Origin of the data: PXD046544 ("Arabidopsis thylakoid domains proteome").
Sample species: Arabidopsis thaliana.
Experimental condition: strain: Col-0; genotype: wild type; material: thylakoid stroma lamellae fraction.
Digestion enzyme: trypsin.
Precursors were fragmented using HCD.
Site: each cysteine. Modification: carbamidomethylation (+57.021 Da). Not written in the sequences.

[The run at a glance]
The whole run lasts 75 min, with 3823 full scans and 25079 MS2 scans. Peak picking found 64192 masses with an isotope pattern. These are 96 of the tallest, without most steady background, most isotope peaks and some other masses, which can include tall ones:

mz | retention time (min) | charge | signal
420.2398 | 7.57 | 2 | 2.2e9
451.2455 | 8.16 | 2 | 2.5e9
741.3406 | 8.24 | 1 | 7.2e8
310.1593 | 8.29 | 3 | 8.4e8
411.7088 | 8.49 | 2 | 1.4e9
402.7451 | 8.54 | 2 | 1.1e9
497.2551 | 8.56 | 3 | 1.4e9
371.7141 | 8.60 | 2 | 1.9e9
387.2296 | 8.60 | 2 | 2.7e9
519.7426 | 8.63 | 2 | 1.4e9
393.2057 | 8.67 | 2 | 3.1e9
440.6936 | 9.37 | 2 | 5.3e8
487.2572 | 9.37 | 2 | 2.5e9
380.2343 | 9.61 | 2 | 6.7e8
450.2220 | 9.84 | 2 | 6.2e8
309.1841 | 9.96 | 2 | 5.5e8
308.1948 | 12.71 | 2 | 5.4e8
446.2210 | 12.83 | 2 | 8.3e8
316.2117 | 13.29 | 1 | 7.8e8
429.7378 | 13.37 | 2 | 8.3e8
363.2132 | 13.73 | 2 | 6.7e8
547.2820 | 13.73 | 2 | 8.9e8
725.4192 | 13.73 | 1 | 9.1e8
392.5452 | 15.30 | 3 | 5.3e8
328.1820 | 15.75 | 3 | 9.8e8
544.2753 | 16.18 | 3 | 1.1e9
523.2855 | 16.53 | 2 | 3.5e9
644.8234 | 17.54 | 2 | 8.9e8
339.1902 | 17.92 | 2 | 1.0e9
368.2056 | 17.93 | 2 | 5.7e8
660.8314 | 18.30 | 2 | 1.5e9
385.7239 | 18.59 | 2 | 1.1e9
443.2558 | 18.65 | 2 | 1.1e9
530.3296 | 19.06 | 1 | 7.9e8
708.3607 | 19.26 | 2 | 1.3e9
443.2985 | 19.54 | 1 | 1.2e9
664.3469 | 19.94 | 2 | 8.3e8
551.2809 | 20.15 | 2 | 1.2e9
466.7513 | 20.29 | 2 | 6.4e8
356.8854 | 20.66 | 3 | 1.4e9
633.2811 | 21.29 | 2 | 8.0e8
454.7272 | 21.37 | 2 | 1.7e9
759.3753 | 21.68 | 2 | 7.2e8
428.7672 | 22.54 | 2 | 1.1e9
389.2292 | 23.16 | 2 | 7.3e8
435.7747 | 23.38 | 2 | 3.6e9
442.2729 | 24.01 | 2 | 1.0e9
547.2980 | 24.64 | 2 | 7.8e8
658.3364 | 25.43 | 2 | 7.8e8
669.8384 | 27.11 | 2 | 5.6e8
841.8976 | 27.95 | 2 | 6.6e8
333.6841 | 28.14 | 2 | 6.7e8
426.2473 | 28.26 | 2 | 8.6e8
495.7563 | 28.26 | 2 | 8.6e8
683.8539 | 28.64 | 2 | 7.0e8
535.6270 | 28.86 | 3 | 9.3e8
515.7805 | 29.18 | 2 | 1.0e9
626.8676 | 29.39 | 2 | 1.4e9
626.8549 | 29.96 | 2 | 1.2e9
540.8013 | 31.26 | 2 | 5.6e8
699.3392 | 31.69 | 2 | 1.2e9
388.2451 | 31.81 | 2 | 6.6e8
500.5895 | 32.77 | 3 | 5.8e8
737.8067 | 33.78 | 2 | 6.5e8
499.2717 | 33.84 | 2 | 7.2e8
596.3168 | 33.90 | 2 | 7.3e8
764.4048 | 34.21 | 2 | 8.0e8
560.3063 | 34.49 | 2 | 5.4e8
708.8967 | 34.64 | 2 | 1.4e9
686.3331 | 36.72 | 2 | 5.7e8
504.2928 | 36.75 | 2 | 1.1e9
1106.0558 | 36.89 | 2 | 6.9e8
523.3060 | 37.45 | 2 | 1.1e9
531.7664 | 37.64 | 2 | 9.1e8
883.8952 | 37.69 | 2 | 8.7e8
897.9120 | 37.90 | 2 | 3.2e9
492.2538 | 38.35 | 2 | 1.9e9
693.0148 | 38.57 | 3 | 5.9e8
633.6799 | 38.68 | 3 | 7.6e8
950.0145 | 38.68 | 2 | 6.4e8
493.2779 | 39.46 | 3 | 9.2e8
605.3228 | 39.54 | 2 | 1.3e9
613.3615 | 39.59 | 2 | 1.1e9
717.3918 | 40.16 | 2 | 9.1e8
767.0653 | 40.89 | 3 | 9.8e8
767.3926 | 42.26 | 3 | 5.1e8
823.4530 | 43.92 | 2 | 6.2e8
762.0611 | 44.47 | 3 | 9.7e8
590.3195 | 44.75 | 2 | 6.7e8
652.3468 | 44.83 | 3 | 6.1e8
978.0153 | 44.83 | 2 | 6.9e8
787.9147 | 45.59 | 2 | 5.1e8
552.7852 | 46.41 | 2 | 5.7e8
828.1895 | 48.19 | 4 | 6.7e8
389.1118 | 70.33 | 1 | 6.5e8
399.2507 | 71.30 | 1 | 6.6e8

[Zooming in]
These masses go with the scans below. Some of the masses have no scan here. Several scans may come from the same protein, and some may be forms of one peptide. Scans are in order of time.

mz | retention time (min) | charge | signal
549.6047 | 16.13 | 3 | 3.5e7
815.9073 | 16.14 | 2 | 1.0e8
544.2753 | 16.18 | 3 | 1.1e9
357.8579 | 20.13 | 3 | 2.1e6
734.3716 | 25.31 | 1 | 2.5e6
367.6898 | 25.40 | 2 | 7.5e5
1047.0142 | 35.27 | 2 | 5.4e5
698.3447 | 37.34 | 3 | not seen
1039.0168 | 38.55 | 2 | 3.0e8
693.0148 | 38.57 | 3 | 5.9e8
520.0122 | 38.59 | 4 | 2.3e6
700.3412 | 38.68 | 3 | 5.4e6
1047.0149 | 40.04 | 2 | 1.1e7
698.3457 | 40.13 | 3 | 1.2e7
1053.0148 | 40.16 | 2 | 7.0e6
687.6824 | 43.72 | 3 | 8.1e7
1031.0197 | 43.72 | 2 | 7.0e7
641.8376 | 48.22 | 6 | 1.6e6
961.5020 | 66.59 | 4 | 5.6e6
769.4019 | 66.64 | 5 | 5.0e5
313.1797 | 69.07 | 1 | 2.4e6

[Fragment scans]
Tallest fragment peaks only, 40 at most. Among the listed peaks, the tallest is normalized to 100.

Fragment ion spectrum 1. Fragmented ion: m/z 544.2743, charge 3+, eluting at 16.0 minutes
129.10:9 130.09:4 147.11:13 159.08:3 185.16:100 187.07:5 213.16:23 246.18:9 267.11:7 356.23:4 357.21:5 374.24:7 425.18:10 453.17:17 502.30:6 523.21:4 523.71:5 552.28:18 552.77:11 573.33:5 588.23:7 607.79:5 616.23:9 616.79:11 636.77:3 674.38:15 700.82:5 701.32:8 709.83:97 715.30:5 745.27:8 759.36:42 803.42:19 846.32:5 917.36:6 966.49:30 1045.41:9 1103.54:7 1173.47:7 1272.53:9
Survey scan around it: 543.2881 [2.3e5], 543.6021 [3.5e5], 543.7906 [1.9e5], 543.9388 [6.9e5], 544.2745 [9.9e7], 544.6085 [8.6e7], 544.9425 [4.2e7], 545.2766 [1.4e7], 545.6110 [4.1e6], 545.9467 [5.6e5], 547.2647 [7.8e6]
Interpretation: IVGEEHYETAQQVK
Estimated probability: 99%
Competing matches: -
Source protein: ATP synthase subunit beta, chloroplastic (atpB, P19366)
Identified fragments:
147.11  y1
246.18  y2
374.24  y3
502.30  y4
573.33  y5
674.38  y6
803.42  y7
966.49  y8
1103.54  y9
552.28  y9²⁺
616.79  y10²⁺
709.83  y12²⁺
759.36  y13²⁺
213.16  b2
129.10  y1-H2O
130.09  y1-NH3
356.23  y3-H2O
357.21  y3-NH3
607.79  y10-H2O²⁺
700.82  y12-H2O²⁺
701.32  y12-NH3²⁺
185.16  a2
159.08  internal-GE-CO
187.07  internal-GE
267.11  internal-EH
453.17  internal-GEEH

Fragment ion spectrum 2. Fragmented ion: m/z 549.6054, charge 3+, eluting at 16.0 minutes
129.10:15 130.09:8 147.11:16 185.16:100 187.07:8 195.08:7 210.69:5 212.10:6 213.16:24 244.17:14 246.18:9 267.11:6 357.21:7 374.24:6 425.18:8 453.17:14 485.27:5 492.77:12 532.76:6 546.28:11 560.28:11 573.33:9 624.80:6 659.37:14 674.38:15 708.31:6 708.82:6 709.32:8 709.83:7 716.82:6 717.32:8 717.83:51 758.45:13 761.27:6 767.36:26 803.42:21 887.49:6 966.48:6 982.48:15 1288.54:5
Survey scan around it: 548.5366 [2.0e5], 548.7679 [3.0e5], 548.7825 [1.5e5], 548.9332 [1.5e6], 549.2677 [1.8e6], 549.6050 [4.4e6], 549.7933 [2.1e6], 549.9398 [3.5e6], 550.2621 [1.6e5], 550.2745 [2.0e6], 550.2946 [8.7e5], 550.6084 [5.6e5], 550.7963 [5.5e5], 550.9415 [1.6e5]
Compared with scan 1, the neutral mass is about 15.99 Da heavier. Shared peaks include scan 1's b2, y1, y2, y3, y5, y6, y7 and y8. Moved by the same mass, divided by the ion's charge: that scan's y9²⁺ to 560.28, y10²⁺ to 624.80, y12²⁺ to 717.83, y13²⁺ to 767.36.
Interpretation: IVGEEH(ox)YETAQQVK
Estimated probability: 70%
Competing matches: -
Source protein: ATP synthase subunit beta, chloroplastic (atpB, P19366), if the peptide is right
Identified fragments:
147.11  y1
246.18  y2
374.24  y3
573.33  y5
674.38  y6
803.42  y7
966.48  y8
560.28  y9²⁺
624.80  y10²⁺
717.83  y12²⁺
767.36  y13²⁺
213.16  b2
129.10  y1-H2O
130.09  y1-NH3
357.21  y3-NH3
485.27  y4-NH3
708.82  y12-H2O²⁺
709.32  y12-NH3²⁺
185.16  a2
187.07  internal-GE

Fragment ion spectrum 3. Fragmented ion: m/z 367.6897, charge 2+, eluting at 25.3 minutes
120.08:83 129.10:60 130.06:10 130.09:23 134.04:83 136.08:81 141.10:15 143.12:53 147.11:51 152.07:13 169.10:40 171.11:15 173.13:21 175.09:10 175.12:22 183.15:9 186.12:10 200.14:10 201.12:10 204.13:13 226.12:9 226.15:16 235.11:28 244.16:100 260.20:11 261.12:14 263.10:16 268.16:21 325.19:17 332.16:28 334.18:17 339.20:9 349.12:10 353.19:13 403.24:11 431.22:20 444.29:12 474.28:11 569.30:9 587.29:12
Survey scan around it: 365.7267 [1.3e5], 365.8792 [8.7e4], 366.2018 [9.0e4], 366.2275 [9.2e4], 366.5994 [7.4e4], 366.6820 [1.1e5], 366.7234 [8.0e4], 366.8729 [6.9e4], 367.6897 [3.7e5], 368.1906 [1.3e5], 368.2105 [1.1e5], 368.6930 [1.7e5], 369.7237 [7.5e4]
Interpretation: GIYPAVD
Estimated probability: 85%
Competing matches: -
Source protein: ATP synthase subunit beta, chloroplastic (atpB, P19366) (or a close relative)
Identified fragments:
134.04  y1
171.11  b2
334.18  b3
431.22  b4
143.12  a2
403.24  a4
268.16  internal-PAV
332.16  internal-YPA
136.08  imm Y

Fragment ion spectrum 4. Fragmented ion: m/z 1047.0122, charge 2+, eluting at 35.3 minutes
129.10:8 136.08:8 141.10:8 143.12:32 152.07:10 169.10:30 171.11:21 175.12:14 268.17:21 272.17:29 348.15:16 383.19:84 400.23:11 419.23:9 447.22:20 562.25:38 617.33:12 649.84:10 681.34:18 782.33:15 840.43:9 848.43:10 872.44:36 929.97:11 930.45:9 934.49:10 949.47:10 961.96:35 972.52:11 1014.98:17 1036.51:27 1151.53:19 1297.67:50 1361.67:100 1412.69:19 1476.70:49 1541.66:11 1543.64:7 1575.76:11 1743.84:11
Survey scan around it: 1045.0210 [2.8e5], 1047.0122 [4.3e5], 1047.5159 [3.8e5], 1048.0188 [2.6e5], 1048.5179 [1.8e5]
Interpretation: unidentified

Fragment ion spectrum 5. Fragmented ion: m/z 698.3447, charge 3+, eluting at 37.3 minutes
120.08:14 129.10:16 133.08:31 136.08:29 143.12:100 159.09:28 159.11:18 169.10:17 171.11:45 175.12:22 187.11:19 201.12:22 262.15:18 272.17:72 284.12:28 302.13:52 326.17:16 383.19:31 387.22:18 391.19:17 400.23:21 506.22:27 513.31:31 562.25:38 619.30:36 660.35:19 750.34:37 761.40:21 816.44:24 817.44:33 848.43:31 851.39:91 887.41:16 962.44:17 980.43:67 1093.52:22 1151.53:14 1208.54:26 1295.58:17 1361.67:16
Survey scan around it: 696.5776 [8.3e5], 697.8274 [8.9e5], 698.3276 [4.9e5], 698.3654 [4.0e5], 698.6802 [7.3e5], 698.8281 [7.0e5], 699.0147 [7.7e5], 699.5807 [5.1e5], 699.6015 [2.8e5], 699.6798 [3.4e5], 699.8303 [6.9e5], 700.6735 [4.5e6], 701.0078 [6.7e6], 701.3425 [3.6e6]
Interpretation: GIYP(ox)AVDPLDSTSTM(ox)LQPR
Estimated probability: 55%
Competing matches: GIYPAVDP(ox)LDSTSTM(ox)LQPR [10%]
The site of the modification is ambiguous.
Source protein: ATP synthase subunit beta, chloroplastic (atpB, P19366), if the peptide is right
Identified fragments, assuming the first:
175.12  y1
272.17  y2
400.23  y3
513.31  y4
660.35  y5
761.40  y6
848.43  y7
1151.53  y10
1361.67  y12
171.11  b2
143.12  a2
326.17  internal-DPL
383.19  internal-AVDP
136.08  imm Y

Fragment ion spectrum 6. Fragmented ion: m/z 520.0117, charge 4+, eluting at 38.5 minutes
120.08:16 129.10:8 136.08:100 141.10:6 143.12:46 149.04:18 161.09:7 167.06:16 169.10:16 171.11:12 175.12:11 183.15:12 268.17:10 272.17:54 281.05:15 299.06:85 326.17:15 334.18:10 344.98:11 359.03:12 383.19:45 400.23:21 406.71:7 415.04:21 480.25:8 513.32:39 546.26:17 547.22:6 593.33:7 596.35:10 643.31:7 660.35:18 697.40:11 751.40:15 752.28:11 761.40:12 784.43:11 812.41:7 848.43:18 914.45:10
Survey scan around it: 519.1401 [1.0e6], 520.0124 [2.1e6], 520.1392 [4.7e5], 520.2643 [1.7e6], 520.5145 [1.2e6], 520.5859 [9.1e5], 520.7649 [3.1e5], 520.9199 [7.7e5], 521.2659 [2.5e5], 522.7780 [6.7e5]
Interpretation: GIYPAVDPLDSTSTM(ox)LQPR
Estimated probability: 99%
Competing matches: -
Source protein: ATP synthase subunit beta, chloroplastic (atpB, P19366)
Identified fragments:
175.12  y1
272.17  y2
400.23  y3
513.32  y4
660.35  y5
761.40  y6
848.43  y7
171.11  b2
334.18  b3
596.35  y5-CH4SO
697.40  y6-CH4SO
784.43  y7-CH4SO
143.12  a2
141.10  internal-PA-CO
169.10  internal-PA
268.17  internal-PAV
326.17  internal-DPL
383.19  internal-PAVD
480.25  internal-PAVDP
593.33  internal-PAVDPL
136.08  imm Y

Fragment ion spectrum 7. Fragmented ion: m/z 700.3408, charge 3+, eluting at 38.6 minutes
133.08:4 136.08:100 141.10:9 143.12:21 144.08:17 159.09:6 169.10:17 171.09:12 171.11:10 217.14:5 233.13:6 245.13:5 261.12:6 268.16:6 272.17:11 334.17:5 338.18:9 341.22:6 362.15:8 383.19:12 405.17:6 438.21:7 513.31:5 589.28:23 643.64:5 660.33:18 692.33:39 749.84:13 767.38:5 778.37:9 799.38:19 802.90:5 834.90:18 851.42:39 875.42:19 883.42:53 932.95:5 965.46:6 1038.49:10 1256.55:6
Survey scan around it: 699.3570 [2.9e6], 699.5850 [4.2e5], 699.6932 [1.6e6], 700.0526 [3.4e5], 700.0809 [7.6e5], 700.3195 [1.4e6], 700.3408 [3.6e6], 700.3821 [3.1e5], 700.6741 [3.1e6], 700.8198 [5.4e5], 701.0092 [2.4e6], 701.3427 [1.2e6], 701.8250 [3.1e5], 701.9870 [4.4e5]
Interpretation: GIYPAVDPLDSTSTM(ox)LQPR with a sodium ion in place of a proton (+21.982 Da); the site is not settled
Estimated probability: 40%
Competing matches: -
Source protein: ATP synthase subunit beta, chloroplastic (atpB, P19366), if the peptide is right
Identified fragments:
272.17  y2
513.31  y4
692.33  y12²⁺
749.84  y13²⁺
799.38  y14²⁺
834.90  y15²⁺
883.42  y16²⁺
589.28  y16³⁺
171.11  b2
334.17  b3
660.33  y12-CH4SO²⁺
767.38  y14-CH4SO²⁺
802.90  y15-CH4SO²⁺
851.42  y16-CH4SO²⁺
143.12  a2
141.10  internal-PA-CO
169.10  internal-PA
233.13  internal-YP-CO
261.12  internal-YP
268.16  internal-PAV
383.19  internal-PAVD
136.08  imm Y

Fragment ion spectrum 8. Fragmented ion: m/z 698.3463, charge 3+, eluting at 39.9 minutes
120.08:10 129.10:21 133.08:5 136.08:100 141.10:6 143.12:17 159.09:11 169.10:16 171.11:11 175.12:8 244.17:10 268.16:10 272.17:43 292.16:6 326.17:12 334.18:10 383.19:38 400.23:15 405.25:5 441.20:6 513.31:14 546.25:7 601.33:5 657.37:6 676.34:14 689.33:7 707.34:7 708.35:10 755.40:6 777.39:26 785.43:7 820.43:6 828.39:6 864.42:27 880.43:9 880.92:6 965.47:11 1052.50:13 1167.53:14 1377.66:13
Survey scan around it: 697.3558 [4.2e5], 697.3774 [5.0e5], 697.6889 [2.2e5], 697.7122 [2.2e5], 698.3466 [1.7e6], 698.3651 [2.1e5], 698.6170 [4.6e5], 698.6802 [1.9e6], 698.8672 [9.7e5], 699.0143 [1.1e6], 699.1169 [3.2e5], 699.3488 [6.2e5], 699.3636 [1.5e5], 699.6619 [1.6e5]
Compared with scan 6, this peptide measures about 16.00 Da heavier. Recurring here: that scan's b2, b3, y1, y2, y3 and y4. Shifted by that mass: that scan's y5 to 676.34, y6 to 777.39, y7 to 864.42.
Interpretation: GIYPAVDPLDSTSTM(diox)LQPR
Estimated probability: 90%
Competing matches: -
Source protein: ATP synthase subunit beta, chloroplastic (atpB, P19366)
Identified fragments:
175.12  y1
272.17  y2
400.23  y3
513.31  y4
676.34  y5
777.39  y6
864.42  y7
965.47  y8
1052.50  y9
1167.53  y10
1377.66  y12
689.33  y12²⁺
880.43  y16²⁺
171.11  b2
334.18  b3
601.33  b6
143.12  a2
141.10  internal-PA-CO
169.10  internal-PA
268.16  internal-PAV
326.17  internal-DPL
383.19  internal-PAVD
441.20  internal-DPLD
136.08  imm Y

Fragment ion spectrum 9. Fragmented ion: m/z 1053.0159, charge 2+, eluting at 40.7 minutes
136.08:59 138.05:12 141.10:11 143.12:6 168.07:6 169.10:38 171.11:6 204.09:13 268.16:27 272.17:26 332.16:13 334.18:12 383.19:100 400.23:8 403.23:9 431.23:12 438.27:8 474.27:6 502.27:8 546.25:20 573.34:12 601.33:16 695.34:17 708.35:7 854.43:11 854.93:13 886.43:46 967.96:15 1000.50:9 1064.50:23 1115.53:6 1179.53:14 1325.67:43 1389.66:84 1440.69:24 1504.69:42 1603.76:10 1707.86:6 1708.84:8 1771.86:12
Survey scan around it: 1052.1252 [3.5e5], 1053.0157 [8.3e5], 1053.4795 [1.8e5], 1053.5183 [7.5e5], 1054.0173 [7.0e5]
Interpretation: GIYPAVDPLDSTS(fo)TM(ox)LQPR
Estimated probability: 35%
Competing matches: GIYPAVDPLDS(fo)TSTM(ox)LQPR [35%]; GIYPAVDPLDSTST(fo)M(ox)LQPR [10%]; GIYPAVDPLDST(fo)STM(ox)LQPR [10%]
The site of the modification is ambiguous.
Source protein: ATP synthase subunit beta, chloroplastic (atpB, P19366)
Identified fragments, assuming the first:
272.17  y2
400.23  y3
1064.50  y9
1179.53  y10
1389.66  y12
695.34  y12²⁺
1504.69  y13
1603.76  y14
1771.86  y16
886.43  y16²⁺
967.96  y17²⁺
171.11  b2
334.18  b3
431.23  b4
502.27  b5
601.33  b6
1000.50  y9-CH4SO
1115.53  y10-CH4SO
1325.67  y12-CH4SO
1440.69  y13-CH4SO
854.43  y16-CH4SO²⁺
143.12  a2
403.23  a4
474.27  a5
573.34  a6
141.10  internal-PA-CO
169.10  internal-PA
268.16  internal-PAV
332.16  internal-YPA
383.19  internal-PAVD
136.08  imm Y
854.93  y16-CH4SO²⁺ 13C

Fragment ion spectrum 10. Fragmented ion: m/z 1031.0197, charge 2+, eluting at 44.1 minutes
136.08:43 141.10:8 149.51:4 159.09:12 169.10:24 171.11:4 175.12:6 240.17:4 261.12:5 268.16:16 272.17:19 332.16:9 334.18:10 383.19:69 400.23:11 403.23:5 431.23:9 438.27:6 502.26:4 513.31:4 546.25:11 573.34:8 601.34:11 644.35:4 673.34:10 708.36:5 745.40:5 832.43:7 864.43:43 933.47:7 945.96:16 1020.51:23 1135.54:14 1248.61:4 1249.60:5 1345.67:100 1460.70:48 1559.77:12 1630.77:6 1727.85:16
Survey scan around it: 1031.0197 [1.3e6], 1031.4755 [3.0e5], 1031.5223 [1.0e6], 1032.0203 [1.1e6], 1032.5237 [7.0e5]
Compared with scan 6, the neutral mass is about 15.99 Da lighter. The peaks in common include scan 6's b2, b3, y1, y2, y3 and y4. Moved by the same mass: scan 6's y5 to 644.35, y6 to 745.40, y7 to 832.43.
Interpretation: GIYPAVDPLDSTSTMLQPR
Estimated probability: 99%
Competing matches: -
Source protein: ATP synthase subunit beta, chloroplastic (atpB, P19366)
Identified fragments:
175.12  y1
272.17  y2
400.23  y3
513.31  y4
644.35  y5
745.40  y6
832.43  y7
1020.51  y9
1135.54  y10
1248.61  y11
1345.67  y12
673.34  y12²⁺
1460.70  y13
1559.77  y14
1727.85  y16
864.43  y16²⁺
945.96  y17²⁺
171.11  b2
334.18  b3
431.23  b4
502.26  b5
601.34  b6
403.23  a4
573.34  a6
141.10  internal-PA-CO
169.10  internal-PA
261.12  internal-YP
268.16  internal-PAV
332.16  internal-YPA
383.19  internal-PAVD
136.08  imm Y

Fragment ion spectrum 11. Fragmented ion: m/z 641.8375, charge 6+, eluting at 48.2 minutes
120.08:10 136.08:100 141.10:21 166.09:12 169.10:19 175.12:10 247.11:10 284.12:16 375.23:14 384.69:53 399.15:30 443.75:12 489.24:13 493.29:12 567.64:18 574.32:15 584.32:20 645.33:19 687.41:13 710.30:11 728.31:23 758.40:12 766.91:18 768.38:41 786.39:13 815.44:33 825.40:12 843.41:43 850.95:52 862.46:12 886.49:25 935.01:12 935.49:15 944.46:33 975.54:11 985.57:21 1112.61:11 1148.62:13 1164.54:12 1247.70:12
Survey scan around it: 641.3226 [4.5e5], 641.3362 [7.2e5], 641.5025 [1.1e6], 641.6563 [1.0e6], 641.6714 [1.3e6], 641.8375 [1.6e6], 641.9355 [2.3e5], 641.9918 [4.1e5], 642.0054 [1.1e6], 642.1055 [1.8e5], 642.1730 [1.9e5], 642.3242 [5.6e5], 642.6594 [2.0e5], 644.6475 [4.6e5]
Interpretation: KGSITSIQAVYVPADDLTDPAPATTFAHLDATTVLSR with an M+3 precursor
Estimated probability: 90%
Competing matches: -
Source protein: ATP synthase subunit beta, chloroplastic (atpB, P19366)
Identified fragments:
175.12  y1
375.23  y3
862.46  y8
975.54  y9
1112.61  y10
766.91  y14²⁺
850.95  y16²⁺
567.64  y16³⁺
935.01  y18²⁺
574.32  b6
687.41  b7
886.49  b9
443.75  b9²⁺
985.57  b10
493.29  b10²⁺
1148.62  b11
1247.70  b12
758.40  y14-NH3²⁺
169.10  b2-NH3
284.12  internal-PAD
399.15  internal-PADD
120.08  imm F
136.08  imm Y

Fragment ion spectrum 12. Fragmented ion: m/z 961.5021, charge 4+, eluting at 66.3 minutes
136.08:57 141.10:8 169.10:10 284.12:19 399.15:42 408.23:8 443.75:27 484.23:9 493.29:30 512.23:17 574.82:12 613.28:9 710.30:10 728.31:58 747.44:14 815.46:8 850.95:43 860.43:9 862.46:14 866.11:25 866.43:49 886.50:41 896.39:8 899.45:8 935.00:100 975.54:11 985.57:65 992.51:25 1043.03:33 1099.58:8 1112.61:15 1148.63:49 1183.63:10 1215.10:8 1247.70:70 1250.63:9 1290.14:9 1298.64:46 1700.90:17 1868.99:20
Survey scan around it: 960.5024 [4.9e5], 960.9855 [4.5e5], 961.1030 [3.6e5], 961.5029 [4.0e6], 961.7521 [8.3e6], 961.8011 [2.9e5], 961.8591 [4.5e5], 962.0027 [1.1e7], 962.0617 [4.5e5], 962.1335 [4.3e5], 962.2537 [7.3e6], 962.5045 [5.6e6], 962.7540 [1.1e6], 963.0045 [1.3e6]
Interpretation: KGSITSIQAVYVPADDLTDPAPATTFAHLDATTVLSR
Estimated probability: 90%
Competing matches: -
Source protein: ATP synthase subunit beta, chloroplastic (atpB, P19366)
Identified fragments:
747.44  y7
862.46  y8
975.54  y9
1112.61  y10
1183.63  y11
1700.90  y16
850.95  y16²⁺
1868.99  y18
935.00  y18²⁺
992.51  y19²⁺
1043.03  y20²⁺
1099.58  y21²⁺
1298.64  y25²⁺
866.11  y25³⁺
815.46  b8
408.23  b8²⁺
886.50  b9
443.75  b9²⁺
985.57  b10
493.29  b10²⁺
1148.63  b11
574.82  b11²⁺
1247.70  b12
1290.14  y25-NH3²⁺
169.10  b2-NH3
284.12  internal-PAD
399.15  internal-PADD
512.23  internal-PADDL
613.28  internal-PADDLT
136.08  imm Y
866.43  y25³⁺ 13C

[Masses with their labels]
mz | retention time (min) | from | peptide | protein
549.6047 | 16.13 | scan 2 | IVGEEH(ox)YETAQQVK (uncertain) | atpB, if the peptide is right
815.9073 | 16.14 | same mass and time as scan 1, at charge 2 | IVGEEHYETAQQVK | atpB
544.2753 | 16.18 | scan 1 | IVGEEHYETAQQVK | atpB
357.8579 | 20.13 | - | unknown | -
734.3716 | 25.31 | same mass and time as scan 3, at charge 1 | GIYPAVD | atpB (or a close relative)
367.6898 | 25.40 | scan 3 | GIYPAVD | atpB (or a close relative)
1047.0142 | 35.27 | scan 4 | unknown | -
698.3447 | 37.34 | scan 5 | GIYP(ox)AVDPLDSTSTM(ox)LQPR (uncertain) | atpB, if the peptide is right
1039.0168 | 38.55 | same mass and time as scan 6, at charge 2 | GIYPAVDPLDSTSTM(ox)LQPR | atpB
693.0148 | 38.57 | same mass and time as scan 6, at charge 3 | GIYPAVDPLDSTSTM(ox)LQPR | atpB
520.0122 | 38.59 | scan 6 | GIYPAVDPLDSTSTM(ox)LQPR | atpB
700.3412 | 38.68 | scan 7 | GIYPAVDPLDSTSTM(ox)LQPR + a sodium ion in place of a proton (+21.982 Da) (site open) (only a guess) | atpB, if the peptide is right
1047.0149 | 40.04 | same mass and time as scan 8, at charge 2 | GIYPAVDPLDSTSTM(diox)LQPR | atpB
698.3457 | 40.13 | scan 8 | GIYPAVDPLDSTSTM(diox)LQPR | atpB
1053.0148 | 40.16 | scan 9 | GIYPAVDPLDSTS(fo)TM(ox)LQPR (site uncertain) | atpB
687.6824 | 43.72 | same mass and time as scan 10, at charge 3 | GIYPAVDPLDSTSTMLQPR | atpB
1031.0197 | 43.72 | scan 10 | GIYPAVDPLDSTSTMLQPR | atpB
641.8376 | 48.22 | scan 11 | KGSITSIQAVYVPADDLTDPAPATTFAHLDATTVLSR with an M+3 precursor | atpB
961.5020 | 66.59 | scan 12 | KGSITSIQAVYVPADDLTDPAPATTFAHLDATTVLSR | atpB
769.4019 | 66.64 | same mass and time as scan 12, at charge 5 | KGSITSIQAVYVPADDLTDPAPATTFAHLDATTVLSR | atpB
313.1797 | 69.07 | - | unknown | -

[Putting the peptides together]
- Scans 1, 3, 6, 8, 9, 10, 11 and 12: 4 peptides of ATP synthase subunit beta, chloroplastic (atpB, P19366). These scans cover residues 318-354 and 360-392 of its 498 residues. 1 of the peptides could also come from a close relative. Scans 2, 5 and 7 may belong here too.